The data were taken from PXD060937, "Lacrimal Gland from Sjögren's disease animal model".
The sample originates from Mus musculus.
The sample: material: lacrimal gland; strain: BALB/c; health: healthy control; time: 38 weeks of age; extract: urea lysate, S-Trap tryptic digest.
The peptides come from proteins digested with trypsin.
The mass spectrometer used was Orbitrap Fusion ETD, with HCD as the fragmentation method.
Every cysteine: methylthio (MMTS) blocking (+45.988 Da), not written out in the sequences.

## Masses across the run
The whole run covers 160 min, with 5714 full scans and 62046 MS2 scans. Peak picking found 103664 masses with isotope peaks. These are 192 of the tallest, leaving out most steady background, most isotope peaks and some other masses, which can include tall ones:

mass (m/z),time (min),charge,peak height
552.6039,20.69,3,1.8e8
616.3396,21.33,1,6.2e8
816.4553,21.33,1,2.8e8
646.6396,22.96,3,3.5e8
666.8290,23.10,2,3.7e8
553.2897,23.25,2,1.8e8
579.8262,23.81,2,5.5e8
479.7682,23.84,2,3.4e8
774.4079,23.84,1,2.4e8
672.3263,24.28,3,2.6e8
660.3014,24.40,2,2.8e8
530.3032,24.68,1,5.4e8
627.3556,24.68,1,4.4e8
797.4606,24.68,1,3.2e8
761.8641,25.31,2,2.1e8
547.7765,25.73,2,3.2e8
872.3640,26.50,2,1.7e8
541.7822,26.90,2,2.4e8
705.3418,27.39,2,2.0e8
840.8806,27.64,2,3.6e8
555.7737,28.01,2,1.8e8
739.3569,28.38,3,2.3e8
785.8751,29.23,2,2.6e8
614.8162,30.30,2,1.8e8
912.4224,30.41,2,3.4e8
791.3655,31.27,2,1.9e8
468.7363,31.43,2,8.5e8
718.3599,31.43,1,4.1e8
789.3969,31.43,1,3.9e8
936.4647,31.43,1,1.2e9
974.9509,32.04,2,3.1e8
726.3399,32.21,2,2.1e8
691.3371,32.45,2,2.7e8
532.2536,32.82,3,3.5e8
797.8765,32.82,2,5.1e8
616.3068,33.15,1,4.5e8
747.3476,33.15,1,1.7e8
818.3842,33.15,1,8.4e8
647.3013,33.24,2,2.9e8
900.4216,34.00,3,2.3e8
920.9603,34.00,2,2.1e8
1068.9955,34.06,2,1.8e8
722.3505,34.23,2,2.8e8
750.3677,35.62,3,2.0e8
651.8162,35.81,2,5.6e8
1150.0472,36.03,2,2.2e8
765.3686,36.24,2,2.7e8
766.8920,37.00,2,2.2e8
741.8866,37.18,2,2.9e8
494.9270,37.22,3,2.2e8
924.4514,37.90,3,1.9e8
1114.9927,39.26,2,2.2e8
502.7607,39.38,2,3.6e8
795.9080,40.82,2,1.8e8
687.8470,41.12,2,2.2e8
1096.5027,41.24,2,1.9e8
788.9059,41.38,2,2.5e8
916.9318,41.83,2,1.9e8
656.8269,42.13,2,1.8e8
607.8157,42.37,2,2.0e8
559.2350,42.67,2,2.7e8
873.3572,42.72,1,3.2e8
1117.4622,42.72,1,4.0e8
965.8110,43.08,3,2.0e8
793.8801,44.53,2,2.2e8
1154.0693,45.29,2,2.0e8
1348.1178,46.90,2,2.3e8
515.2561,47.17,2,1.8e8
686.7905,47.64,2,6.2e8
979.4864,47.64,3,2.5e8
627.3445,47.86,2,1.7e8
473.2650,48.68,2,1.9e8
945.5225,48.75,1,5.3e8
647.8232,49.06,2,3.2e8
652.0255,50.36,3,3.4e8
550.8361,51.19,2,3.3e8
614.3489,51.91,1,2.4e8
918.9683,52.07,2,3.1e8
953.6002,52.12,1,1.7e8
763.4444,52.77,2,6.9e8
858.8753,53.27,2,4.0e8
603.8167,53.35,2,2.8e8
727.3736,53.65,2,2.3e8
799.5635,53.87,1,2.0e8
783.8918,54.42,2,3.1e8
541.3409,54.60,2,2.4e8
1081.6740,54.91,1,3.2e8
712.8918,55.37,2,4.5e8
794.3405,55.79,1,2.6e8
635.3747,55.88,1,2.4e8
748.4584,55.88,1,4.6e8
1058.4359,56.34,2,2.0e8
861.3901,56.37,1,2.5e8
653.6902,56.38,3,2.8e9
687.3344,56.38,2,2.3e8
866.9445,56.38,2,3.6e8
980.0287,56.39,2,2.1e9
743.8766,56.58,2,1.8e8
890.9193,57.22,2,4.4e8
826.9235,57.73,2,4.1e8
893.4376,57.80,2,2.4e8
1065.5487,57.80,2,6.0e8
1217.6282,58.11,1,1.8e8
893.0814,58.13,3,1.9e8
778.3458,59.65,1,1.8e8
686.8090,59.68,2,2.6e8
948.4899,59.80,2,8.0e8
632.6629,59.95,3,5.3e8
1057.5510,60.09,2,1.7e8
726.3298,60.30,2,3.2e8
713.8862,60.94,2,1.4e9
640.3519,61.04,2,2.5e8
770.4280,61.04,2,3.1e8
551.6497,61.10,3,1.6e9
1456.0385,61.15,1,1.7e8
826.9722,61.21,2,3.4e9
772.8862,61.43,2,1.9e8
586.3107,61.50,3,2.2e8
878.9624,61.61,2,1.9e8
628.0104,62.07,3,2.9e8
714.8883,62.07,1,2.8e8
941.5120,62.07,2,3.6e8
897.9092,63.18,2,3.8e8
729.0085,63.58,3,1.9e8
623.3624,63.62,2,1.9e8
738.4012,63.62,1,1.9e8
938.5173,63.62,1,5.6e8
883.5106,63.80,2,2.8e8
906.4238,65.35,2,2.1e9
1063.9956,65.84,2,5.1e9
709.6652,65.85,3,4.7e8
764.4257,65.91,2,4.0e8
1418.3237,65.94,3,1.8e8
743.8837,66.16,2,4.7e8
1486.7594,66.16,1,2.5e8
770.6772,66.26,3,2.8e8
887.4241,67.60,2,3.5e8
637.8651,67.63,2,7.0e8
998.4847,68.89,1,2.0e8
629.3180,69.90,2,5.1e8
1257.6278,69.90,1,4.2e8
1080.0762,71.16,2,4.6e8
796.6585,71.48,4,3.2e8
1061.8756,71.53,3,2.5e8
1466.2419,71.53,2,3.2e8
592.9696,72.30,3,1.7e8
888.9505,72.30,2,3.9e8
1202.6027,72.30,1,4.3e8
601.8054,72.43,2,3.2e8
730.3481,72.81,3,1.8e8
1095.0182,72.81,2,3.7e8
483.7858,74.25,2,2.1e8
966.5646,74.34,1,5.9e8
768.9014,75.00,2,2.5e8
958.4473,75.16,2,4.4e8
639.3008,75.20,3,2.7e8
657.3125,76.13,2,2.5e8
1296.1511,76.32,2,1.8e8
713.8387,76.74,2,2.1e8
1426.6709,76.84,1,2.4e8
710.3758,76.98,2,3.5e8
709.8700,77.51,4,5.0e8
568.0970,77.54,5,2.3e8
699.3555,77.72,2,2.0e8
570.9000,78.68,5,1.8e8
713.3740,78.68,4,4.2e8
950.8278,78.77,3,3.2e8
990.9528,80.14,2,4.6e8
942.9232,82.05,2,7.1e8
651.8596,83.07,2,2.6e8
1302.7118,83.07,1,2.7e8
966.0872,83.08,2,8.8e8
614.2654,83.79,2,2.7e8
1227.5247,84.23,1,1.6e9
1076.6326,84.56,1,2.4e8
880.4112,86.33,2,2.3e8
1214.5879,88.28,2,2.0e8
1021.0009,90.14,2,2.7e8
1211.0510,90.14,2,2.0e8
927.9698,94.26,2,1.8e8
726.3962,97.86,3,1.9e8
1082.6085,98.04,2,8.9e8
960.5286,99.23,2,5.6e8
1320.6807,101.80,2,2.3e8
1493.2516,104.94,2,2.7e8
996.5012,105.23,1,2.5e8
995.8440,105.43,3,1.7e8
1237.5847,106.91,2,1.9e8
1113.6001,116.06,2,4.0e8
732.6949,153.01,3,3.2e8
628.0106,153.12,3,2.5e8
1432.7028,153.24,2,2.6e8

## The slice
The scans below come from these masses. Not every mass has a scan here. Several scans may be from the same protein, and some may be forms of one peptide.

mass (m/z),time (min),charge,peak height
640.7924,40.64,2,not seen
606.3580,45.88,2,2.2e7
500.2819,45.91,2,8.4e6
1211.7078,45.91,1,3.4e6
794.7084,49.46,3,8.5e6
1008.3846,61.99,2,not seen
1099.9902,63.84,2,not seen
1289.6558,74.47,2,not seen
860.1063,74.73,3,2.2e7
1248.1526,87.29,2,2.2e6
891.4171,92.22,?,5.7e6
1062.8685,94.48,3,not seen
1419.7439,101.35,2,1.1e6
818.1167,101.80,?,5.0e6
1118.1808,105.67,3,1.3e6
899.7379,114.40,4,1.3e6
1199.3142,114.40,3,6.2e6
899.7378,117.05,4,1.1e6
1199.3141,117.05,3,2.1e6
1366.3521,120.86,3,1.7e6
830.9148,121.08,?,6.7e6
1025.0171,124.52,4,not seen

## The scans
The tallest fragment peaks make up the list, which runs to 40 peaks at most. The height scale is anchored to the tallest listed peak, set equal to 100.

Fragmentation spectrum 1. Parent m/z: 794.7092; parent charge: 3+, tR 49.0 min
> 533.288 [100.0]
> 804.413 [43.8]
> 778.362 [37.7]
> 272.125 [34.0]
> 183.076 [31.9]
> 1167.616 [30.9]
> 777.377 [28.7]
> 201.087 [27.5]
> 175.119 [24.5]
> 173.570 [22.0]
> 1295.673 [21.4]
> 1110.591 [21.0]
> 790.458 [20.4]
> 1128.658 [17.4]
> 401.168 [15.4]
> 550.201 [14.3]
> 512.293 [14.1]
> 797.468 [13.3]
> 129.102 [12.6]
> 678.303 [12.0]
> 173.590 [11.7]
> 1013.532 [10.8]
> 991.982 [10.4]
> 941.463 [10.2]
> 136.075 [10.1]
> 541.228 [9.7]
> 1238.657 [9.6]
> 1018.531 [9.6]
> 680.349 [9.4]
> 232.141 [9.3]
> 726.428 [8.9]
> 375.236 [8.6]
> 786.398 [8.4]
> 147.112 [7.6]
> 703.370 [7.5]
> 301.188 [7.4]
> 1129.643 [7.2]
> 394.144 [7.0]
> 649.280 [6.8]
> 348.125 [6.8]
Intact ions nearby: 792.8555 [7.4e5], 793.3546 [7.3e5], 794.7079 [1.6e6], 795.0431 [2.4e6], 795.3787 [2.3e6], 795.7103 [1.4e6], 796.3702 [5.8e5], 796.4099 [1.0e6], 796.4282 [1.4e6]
Peptide candidates: {"[Acetyl]-SAAETGSEPSQGAGPSEATLHSLR": "99%"}
Ions assigned:
175.119  y1
183.076  b2-H2O
201.087  b2
272.125  b3
375.236  y3
401.168  b4
512.293  y4
541.228  b6-H2O
703.370  y14-H2O^2+
726.428  y6
797.468  y7
804.413  y16^2+
1013.532  y9
1110.591  y10
1167.616  y11
1238.657  y12
1295.673  y13

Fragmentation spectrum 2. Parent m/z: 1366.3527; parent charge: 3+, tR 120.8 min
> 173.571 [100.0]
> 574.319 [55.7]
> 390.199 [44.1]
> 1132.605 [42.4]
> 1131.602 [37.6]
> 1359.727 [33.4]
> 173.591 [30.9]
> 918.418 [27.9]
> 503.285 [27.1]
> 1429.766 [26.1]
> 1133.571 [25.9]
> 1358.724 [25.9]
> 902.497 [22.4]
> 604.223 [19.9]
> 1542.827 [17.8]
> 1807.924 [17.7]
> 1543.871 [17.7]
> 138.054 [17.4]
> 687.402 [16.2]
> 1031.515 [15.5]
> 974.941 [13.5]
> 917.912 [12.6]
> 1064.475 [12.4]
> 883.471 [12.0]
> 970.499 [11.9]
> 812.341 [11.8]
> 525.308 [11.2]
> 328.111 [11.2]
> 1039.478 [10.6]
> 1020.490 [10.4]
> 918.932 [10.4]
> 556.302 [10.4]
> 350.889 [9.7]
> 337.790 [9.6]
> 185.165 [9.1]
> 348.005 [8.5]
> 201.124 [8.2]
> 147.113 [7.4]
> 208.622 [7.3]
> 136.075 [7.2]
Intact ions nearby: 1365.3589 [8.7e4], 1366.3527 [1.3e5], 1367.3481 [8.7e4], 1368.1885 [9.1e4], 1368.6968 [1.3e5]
Peptide candidates: {"IVPDDFETM[Oxidation]LNSNINDLLMVTYLANLTQSQIALNEK": "90%"}
Ions assigned:
136.075  immonium Y
147.113  y1
185.165  a2
390.199  y3
503.285  y4
556.302  y5-H2O
574.319  y5
604.223  internal PDDFE
687.402  y6
902.497  y8
1064.475  b9
1131.602  y10
1132.605  y10 M+1
1358.724  y12
1359.727  y12 M+1
1429.766  y13
1542.827  y14

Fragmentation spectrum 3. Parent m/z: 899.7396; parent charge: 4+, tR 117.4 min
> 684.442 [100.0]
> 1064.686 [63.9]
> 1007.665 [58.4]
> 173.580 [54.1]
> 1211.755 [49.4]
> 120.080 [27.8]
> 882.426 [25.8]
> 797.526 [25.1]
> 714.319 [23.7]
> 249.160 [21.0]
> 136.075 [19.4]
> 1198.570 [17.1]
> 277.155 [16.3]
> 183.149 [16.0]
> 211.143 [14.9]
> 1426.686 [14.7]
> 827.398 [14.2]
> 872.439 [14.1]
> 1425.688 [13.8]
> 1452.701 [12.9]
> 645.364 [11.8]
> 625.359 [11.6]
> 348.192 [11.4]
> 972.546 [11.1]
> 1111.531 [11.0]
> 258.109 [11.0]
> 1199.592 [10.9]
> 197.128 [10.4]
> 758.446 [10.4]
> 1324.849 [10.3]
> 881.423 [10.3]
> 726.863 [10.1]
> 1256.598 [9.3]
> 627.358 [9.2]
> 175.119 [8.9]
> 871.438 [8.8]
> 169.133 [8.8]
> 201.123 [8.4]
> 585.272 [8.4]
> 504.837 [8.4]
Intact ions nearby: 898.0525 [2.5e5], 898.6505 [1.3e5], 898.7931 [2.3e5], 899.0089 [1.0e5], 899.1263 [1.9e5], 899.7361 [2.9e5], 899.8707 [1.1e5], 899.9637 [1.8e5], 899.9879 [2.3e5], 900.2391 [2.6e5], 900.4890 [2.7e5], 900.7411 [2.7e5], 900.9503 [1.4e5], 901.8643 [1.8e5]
Peptide candidates: {"YIAPTVLVDVQETEPVMQEEIFGPILPLVTVR": "90%"}
Ions assigned:
120.080  immonium F
136.075  immonium Y
169.133  internal PV-CO
175.119  y1
183.149  internal PI-CO
197.128  internal PV
201.123  internal TV
211.143  internal PI
249.160  a2
258.109  internal QE
277.155  b2
348.192  b3
585.272  internal PVMQE
625.359  internal PTVLVD
645.364  b6
684.442  y6
714.319  internal PVMQEE
758.446  b7
797.526  y7
972.546  b9
1007.665  y9
1064.686  y10
1211.755  y11
1324.849  y12

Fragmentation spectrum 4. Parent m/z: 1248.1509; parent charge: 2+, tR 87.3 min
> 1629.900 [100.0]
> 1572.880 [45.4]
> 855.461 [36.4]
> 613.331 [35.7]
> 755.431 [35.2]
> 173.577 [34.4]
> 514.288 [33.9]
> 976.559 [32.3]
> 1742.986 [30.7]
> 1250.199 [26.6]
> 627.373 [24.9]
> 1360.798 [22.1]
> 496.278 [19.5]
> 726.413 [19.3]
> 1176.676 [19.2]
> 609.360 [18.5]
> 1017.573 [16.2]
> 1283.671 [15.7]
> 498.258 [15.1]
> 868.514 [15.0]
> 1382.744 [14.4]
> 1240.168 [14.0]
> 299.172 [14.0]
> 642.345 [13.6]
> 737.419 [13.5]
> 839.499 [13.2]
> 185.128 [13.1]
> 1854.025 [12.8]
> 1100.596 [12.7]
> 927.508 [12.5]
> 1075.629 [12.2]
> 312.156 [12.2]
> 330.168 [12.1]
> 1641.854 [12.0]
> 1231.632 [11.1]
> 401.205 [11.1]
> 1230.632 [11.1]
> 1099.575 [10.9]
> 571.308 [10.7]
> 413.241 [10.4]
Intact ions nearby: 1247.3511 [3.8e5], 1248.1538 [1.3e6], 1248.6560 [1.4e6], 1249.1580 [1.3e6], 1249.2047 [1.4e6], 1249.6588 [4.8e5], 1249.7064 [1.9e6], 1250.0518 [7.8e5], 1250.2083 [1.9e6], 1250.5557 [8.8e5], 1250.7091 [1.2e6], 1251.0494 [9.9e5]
Peptide candidates: {"GGALLTSTSGPGFHLMLPFITSYK": "60%"}
Ions assigned:
299.172  b4
498.258  y4
855.461  y7
1099.575  y9

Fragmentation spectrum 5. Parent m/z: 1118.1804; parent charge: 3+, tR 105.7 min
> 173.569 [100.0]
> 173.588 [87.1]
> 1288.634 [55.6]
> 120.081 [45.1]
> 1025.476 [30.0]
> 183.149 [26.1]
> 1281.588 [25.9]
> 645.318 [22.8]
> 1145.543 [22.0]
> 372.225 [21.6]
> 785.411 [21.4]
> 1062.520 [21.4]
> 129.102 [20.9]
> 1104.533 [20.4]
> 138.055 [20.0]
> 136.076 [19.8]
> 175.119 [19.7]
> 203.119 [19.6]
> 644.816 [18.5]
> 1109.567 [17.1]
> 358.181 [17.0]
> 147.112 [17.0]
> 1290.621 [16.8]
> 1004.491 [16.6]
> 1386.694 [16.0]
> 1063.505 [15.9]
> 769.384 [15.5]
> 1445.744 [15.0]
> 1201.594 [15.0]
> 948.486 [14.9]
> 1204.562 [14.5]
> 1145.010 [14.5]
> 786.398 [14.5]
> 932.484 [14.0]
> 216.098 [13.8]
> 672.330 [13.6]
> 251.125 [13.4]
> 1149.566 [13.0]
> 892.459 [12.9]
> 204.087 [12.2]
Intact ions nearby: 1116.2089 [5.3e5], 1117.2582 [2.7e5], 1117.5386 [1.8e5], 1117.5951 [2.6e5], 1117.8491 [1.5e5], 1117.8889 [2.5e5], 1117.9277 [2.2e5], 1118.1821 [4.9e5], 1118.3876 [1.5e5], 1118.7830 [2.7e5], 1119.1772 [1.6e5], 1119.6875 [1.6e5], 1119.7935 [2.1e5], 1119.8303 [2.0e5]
Peptide candidates: {"FMPIM[Oxidation]QWLYFDALECLPEDKEALTEEK at M+1": "30%", "FMP[Oxidation]IMQWLYFDALECLPEDKEALTEEK at M+1": "10%", "FM[Oxidation]PIMQWLYFDALECLPEDKEALTEEK at M+1": "10%"}
Ions assigned (top candidate):
120.081  immonium F
129.102  y1-H2O
136.076  immonium Y
147.112  y1
251.125  a2
358.181  internal PIM[Oxidation]
644.816  y11^2+
645.318  y11^2+ M+1
1062.520  y9
1063.505  b8
1145.010  y19^2+
1288.634  y11

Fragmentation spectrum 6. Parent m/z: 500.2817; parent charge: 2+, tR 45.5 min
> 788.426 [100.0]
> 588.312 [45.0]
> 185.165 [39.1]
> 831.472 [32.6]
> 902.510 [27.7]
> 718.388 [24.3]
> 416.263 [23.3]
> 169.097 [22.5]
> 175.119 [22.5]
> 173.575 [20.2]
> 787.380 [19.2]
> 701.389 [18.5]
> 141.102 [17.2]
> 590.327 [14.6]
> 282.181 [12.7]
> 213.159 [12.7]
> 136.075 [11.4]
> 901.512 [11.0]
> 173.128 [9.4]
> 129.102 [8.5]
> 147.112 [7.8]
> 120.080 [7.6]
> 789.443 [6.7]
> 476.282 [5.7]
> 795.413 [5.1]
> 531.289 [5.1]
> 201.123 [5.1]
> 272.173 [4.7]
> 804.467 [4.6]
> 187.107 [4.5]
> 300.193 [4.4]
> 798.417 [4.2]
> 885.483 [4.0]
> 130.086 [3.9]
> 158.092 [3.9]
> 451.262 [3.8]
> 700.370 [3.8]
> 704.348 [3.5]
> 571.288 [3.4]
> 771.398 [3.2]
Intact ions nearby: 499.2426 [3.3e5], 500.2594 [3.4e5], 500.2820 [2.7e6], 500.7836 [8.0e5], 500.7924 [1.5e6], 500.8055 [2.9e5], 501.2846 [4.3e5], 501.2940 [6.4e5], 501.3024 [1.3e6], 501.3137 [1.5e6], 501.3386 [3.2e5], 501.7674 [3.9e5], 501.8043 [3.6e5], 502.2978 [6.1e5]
Peptide candidates: {"PALQNSITR": "99%"}
Ions assigned:
141.102  a2
158.092  y1-NH3
169.097  b2
175.119  y1
282.181  b3
476.282  y4
590.327  y5
700.370  y6-H2O
718.388  y6
831.472  y7
885.483  y8-NH3
902.510  y8

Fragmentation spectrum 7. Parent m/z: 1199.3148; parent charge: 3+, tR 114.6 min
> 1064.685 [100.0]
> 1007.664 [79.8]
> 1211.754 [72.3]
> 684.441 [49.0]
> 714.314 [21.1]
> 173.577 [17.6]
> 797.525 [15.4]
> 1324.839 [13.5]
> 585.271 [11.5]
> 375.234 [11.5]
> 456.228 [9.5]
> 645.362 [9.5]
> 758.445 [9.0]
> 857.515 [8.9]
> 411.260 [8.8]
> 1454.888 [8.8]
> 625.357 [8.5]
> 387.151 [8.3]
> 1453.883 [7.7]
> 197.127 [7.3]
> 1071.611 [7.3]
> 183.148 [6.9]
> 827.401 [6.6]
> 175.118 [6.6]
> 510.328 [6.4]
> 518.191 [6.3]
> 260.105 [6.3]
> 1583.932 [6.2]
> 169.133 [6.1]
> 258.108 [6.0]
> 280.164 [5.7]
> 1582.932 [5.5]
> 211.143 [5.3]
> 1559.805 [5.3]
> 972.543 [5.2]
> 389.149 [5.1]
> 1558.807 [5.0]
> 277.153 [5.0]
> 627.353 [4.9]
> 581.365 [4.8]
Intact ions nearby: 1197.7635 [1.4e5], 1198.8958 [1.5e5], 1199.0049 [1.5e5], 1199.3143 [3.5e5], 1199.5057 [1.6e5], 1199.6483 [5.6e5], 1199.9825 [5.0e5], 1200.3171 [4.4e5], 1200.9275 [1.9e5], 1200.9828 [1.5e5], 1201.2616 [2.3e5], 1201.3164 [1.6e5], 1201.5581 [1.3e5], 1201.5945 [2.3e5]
Same neutral mass as scan 3, in a different charge state, but 3 min earlier. Shared peaks include scan 3's b9, y1, y6, y7, y9, y10, y11 and y12.
Peptide candidates: {"YIAPTVLVDVQETEPVMQEEIFGPILPLVTVR": "99%"}
Ions assigned:
169.133  internal PV-CO
175.118  y1
183.148  internal PI-CO
197.127  internal PV
211.143  internal PI
258.108  internal QE
260.105  internal MQ
277.153  b2
375.234  y3
387.151  internal QEE
389.149  internal MQE
411.260  internal PTVL
456.228  internal PVMQ
510.328  internal PTVLV
518.191  internal MQEE
585.271  internal PVMQE
625.357  internal PTVLVD
627.353  b6-H2O
645.362  b6
684.441  y6
714.314  internal PVMQEE
758.445  b7
797.525  y7
857.515  b8
972.543  b9
1007.664  y9
1064.685  y10
1071.611  b10
1211.754  y11
1324.839  y12
1453.883  y13
1454.888  y13 M+1
1558.807  b14
1559.805  b14 M+1
1582.932  y14
1583.932  y14 M+1

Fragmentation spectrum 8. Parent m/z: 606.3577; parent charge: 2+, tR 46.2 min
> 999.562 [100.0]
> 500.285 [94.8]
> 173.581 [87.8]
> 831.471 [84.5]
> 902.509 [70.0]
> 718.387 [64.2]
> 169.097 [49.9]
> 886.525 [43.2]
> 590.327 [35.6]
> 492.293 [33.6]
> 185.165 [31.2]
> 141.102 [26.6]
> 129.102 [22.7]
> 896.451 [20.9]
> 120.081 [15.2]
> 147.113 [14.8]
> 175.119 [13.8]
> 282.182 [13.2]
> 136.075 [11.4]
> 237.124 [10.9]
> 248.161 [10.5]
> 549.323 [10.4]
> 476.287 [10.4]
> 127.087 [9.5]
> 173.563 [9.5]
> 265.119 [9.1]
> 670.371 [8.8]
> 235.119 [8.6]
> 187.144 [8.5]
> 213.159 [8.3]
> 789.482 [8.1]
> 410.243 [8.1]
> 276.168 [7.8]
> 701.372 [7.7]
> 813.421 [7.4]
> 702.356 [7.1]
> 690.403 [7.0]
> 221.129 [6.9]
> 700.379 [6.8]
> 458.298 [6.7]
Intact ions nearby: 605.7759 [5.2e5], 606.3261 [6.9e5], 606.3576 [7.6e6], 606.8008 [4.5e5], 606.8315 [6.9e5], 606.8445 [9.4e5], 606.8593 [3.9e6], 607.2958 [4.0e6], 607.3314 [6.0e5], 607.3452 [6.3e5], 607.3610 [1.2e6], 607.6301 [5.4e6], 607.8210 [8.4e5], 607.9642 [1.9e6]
Against scan 6, the neutral mass is about 212.15 Da heavier. The two peak together, so the shorter may have broken off the longer in the ion source. Recurring here: scan 6's y1, y4, y5, y6, y7 and y8.
Peptide candidates: {"LVPALQNSITR": "99%"}
Ions assigned:
141.102  internal PA-CO
169.097  internal PA
175.119  y1
185.165  a2
213.159  b2
276.168  y2
282.182  internal PAL
410.243  internal PALQ
476.287  y4
500.285  y9^2+
590.327  y5
700.379  y6-H2O
718.387  y6
831.471  y7
902.509  y8
999.562  y9

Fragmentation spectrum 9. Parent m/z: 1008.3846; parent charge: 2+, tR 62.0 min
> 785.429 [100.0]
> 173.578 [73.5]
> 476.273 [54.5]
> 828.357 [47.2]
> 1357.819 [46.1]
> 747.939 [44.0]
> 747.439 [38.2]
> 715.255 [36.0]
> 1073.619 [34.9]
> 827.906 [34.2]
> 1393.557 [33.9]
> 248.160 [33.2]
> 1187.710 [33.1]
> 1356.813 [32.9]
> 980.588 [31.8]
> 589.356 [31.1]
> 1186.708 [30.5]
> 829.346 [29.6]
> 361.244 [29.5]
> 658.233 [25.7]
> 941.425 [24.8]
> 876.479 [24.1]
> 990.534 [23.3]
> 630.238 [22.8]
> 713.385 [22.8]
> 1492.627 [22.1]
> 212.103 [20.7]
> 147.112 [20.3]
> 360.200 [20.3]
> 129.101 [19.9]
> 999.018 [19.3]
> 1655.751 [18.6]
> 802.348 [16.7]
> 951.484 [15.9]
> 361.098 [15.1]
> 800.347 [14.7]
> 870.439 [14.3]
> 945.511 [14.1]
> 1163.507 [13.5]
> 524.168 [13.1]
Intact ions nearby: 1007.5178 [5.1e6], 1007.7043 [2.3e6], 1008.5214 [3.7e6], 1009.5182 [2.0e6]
Peptide candidates: {"NPCYVDDNCDPQTVANR": "90%"}
Ions assigned:
212.103  b2
360.200  y3
361.098  b3
524.168  b4
785.429  y7
828.357  y14^2+
1163.507  y10
1393.557  y12
1492.627  y13

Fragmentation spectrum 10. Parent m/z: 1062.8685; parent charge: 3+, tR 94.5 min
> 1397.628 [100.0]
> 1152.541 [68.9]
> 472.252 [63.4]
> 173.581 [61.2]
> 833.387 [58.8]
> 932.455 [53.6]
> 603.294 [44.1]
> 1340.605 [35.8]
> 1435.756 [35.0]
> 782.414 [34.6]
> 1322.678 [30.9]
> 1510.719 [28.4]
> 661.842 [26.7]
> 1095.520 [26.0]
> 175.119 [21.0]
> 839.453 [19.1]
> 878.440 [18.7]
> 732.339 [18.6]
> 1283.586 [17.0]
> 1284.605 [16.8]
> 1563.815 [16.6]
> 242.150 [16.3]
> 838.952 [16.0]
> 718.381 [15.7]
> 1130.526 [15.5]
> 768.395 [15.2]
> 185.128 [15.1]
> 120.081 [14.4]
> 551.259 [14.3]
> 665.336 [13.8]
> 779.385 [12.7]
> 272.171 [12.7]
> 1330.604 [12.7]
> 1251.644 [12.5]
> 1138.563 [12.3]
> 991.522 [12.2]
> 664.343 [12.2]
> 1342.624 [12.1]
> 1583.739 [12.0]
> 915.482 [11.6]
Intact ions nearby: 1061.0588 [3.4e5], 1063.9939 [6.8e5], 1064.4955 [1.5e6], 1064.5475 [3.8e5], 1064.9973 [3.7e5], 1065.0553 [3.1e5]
Peptide candidates: {"LAASEAATAISHQAIQILGGMGYVTEMPAER": "99%"}
Ions assigned:
175.119  y1
185.128  b2
242.150  internal IQ
472.252  y4
603.294  y5
661.842  b14^2+
718.381  b15^2+
732.339  y6
768.395  b9-H2O
782.414  b16^2+
833.387  y7
838.952  b17^2+
839.453  b17^2+ M+1
932.455  y8
1095.520  y9
1152.541  y10
1251.644  b13
1283.586  y11
1322.678  b14
1340.605  y12
1397.628  y13
1435.756  b15
1510.719  y14
1563.815  b16

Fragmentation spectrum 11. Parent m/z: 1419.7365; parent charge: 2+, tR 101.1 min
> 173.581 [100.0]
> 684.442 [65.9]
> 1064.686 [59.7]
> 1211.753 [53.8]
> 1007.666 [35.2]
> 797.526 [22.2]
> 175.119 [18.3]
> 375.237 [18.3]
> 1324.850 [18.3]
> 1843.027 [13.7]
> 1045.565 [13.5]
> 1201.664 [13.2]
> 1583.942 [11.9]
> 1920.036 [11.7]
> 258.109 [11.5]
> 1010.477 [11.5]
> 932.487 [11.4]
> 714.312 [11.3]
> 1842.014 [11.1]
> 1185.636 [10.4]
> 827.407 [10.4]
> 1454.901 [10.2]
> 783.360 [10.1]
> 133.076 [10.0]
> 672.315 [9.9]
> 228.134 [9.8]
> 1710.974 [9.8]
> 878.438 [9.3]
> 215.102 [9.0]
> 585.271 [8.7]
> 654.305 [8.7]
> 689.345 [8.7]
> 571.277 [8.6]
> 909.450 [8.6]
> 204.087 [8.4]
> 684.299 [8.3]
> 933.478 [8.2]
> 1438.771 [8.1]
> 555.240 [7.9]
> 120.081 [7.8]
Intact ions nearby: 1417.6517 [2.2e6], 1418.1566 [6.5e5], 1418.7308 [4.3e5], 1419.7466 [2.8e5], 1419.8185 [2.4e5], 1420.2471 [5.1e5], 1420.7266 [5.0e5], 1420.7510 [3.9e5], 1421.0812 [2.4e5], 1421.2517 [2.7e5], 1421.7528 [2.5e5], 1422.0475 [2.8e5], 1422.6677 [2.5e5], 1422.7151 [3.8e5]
Relative to scan 7, this peptide measures about 757.46 Da lighter. The peaks in common include scan 7's y1, y3, y6, y7, y9, y10, y11 and y12.
Peptide candidates: {"VDVQETEPVMQEEIFGPILPLVTVR": "90%"}
Ions assigned:
120.081  immonium F
175.119  y1
215.102  b2
228.134  internal VQ
258.109  internal QE
375.237  y3
571.277  b5
585.271  internal PVMQE
654.305  b6-H2O
672.315  b6
684.442  y6
714.312  internal PVMQEE
783.360  b7-H2O
797.526  y7
1007.666  y9
1064.686  y10
1211.753  y11
1324.850  y12
1710.974  y15
1842.014  y16
1843.027  y16 M+1

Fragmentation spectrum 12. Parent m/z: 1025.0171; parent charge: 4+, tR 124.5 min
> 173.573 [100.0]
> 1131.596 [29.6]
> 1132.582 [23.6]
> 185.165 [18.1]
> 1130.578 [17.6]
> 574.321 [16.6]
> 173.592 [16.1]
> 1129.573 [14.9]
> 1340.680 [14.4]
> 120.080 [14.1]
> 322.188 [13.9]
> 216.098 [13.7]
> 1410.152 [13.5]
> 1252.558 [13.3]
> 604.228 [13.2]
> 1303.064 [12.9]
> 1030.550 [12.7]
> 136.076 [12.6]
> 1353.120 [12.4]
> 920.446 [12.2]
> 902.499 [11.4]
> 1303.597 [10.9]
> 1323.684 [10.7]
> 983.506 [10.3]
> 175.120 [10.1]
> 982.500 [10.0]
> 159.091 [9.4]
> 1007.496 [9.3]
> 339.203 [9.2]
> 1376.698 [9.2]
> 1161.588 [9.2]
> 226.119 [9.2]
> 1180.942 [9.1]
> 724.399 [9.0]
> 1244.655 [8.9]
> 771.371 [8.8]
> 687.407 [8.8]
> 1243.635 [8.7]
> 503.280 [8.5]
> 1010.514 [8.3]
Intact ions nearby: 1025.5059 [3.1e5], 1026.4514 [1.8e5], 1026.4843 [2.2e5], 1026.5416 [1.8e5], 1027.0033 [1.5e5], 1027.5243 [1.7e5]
Peptide candidates: {"IVPDDFETM[Oxidation]LNSNINDLLMVTYLANLTQSQIALNEK": "35%", "IVPDDFETMLNSNINDLLM[Oxidation]VTYLANLTQSQIALNEK": "25%"}
Ions assigned (top candidate):
120.080  immonium F
136.076  immonium Y
185.165  a2
503.280  y4
574.321  y5
604.228  internal PDDFE
687.407  y6
902.499  y8
1010.514  y18-NH3^2+
1030.550  y9
1131.596  y10

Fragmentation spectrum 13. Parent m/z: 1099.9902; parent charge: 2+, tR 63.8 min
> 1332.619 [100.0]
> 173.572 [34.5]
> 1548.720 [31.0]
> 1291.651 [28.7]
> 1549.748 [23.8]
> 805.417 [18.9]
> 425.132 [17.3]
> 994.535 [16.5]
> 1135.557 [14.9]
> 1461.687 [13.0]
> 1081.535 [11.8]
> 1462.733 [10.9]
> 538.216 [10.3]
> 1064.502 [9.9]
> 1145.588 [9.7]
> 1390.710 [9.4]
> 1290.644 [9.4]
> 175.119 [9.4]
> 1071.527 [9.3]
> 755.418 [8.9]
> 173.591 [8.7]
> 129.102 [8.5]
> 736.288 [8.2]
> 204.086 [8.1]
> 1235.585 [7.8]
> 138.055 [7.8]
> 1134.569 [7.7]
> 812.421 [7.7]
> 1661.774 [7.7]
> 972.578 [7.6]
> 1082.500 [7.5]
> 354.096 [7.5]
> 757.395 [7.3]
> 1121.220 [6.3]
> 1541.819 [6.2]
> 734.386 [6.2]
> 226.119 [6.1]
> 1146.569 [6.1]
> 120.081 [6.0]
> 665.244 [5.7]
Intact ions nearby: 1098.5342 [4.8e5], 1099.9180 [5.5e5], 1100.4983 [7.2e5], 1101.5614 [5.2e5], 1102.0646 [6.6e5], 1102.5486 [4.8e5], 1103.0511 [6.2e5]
Peptide candidates: {"IGCFALSEPGNGSDAGAASTTAR": "90%"}
Ions assigned:
120.081  immonium F
175.119  y1
354.096  internal GCF
425.132  internal GCFA
538.216  b5
734.386  y8
805.417  y9
1064.502  y12
1332.619  y15
1661.774  y18

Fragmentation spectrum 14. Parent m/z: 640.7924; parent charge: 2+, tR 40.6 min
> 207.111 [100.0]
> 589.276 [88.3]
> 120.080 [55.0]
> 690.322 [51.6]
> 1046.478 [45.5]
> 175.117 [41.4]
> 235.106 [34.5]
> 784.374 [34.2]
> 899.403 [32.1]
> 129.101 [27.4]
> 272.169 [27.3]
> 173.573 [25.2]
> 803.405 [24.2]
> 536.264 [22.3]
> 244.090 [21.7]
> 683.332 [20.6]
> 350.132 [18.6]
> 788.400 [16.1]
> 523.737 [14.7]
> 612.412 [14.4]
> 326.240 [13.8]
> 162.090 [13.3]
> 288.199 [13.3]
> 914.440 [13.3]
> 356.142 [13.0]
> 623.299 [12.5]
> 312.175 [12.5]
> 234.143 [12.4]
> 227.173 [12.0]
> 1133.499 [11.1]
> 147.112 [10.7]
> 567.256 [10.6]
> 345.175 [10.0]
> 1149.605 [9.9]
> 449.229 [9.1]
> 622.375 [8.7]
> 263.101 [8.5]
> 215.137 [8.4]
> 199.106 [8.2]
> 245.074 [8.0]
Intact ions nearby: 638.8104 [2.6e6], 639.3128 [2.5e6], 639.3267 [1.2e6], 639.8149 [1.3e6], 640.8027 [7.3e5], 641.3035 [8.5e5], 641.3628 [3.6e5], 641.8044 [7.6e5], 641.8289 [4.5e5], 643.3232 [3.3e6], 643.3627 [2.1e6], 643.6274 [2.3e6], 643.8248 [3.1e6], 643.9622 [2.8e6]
Peptide candidates: {"FSFDTFSHHR": "99%"}
Ions assigned:
120.080  immonium F
175.117  y1
207.111  a2
235.106  b2
263.101  internal FD
312.175  y2
449.229  y3
523.737  y8^2+
536.264  y4
567.256  y9^2+
683.332  y5
784.374  y6
899.403  y7
1046.478  y8
1133.499  y9
Apparently also in the isolation window: SFDQLTPEESK (2+), giving y1 147.112, y2 234.143, b3 350.132, y5 589.276, y6 690.322, y7 803.405

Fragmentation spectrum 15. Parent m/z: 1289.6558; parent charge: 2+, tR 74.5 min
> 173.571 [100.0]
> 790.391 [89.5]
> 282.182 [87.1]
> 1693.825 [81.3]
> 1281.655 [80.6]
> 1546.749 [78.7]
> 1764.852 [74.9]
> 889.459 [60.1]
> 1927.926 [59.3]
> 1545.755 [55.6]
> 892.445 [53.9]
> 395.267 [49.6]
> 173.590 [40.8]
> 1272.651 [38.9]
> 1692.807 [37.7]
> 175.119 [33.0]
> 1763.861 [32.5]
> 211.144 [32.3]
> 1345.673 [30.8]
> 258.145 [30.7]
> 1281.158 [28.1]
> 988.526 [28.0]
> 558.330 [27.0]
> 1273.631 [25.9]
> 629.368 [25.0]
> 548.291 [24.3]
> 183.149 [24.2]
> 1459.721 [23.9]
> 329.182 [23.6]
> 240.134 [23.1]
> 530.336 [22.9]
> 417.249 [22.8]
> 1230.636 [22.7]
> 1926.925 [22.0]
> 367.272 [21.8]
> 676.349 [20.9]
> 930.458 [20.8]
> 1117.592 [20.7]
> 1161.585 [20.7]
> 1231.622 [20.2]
Peptide candidates: {"EKPLALYAFSNNNQVVNQMLER": "99%"}
Ions assigned:
175.119  y1
240.134  b2-H2O
258.145  b2
282.182  internal PLA
395.267  internal PLAL
417.249  y3
548.291  y4
558.330  internal PLALY
629.368  internal PLALYA
676.349  y5
790.391  y6
889.459  y7
988.526  y8
1230.636  y10
1281.158  precursor-NH3^2+
1281.655  precursor-NH3^2+ M+1
1545.755  y13
1546.749  y13 M+1
1692.807  y14
1763.861  y15
1926.925  y16

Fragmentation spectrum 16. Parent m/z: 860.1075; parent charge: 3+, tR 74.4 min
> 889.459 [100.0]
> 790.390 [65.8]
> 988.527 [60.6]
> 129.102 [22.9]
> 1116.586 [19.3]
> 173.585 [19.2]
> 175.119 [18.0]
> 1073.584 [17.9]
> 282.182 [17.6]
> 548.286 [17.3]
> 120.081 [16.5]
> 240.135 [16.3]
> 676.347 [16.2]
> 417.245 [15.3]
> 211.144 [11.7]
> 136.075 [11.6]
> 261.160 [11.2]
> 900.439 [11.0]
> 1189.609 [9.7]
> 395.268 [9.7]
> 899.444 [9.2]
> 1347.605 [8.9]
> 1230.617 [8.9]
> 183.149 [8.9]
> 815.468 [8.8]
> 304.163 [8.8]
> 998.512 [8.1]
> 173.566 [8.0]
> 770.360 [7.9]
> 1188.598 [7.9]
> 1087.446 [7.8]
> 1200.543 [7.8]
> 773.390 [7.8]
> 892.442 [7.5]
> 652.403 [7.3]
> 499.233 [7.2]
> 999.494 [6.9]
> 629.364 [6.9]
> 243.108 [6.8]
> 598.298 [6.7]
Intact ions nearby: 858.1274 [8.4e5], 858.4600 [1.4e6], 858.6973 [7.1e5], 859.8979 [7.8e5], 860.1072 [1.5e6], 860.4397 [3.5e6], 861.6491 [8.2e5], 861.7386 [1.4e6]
Same neutral mass as scan 15, at another charge and at about the same time. The peaks in common include scan 15's y1, y3, y4, y5, y6, y7, y8 and y10.
Peptide candidates: {"EKPLALYAFSNNNQVVNQMLER": "99%"}
Ions assigned:
120.081  immonium F
136.075  immonium Y
175.119  y1
183.149  internal PL-CO
211.144  internal PL
240.135  b2-H2O
243.108  internal NQ
261.160  b5-H2O^2+
282.182  internal PLA
304.163  y2
395.268  internal PLAL
417.245  y3
548.286  y4
629.364  internal PLALYA
652.403  b6
676.347  y5
790.390  y6
815.468  b7
889.459  y7
988.527  y8
1116.586  y9
1230.617  y10

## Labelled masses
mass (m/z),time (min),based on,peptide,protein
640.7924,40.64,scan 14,FSFDTFSHHR,Aldh3b2
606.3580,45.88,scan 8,LVPALQNSITR,Aldh3b2
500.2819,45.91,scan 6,PALQNSITR,Aldh3b2
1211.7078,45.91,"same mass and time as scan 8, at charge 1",LVPALQNSITR,Aldh3b2
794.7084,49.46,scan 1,[Acetyl]-SAAETGSEPSQGAGPSEATLHSLR,Aldh3b2
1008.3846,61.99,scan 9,NPCYVDDNCDPQTVANR,Aldh3b2 (or a close relative)
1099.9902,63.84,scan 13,IGCFALSEPGNGSDAGAASTTAR,Acads
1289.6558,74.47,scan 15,EKPLALYAFSNNNQVVNQMLER,Aldh3b2
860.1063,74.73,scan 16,EKPLALYAFSNNNQVVNQMLER,Aldh3b2
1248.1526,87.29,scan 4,GGALLTSTSGPGFHLMLPFITSYK (uncertain),"Erlin2, if the peptide is right"
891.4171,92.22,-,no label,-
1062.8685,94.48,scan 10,LAASEAATAISHQAIQILGGMGYVTEMPAER,Acads
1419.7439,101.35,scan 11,VDVQETEPVMQEEIFGPILPLVTVR,Aldh3b2 (or a close relative)
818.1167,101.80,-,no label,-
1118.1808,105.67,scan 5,FMPIM[Oxidation]QWLYFDALECLPEDKEALTEEK at M+1 (only a guess),"Uba1, if the peptide is right"
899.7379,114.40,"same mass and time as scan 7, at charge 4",YIAPTVLVDVQETEPVMQEEIFGPILPLVTVR,Aldh3b2 (or a close relative)
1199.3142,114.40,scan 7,YIAPTVLVDVQETEPVMQEEIFGPILPLVTVR,Aldh3b2 (or a close relative)
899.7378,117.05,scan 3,YIAPTVLVDVQETEPVMQEEIFGPILPLVTVR,Aldh3b2 (or a close relative)
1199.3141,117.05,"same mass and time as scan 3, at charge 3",YIAPTVLVDVQETEPVMQEEIFGPILPLVTVR,Aldh3b2 (or a close relative)
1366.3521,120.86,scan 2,IVPDDFETM[Oxidation]LNSNINDLLMVTYLANLTQSQIALNEK,Eif3f
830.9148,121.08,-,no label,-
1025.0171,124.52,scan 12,IVPDDFETM[Oxidation]LNSNINDLLMVTYLANLTQSQIALNEK (only a guess),"Eif3f, if the peptide is right"

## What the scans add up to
- Scans 1, 3, 6, 7, 8, 9, 11, 14, 15 and 16: 8 peptides of Aldehyde dehydrogenase family 3 member B2 (Aldh3b2, E9Q3E1). These scans cover residues 2-25, 228-244, 273-283, 328-359, 372-393 and 430-439 of its 479 residues. 3 of the peptides could also come from a close relative.
- Scans 10 and 13: 2 peptides of Short-chain specific acyl-CoA dehydrogenase, mitochondrial (Acads, Q07417). These scans cover residues 149-171 and 350-380 of its 412 residues.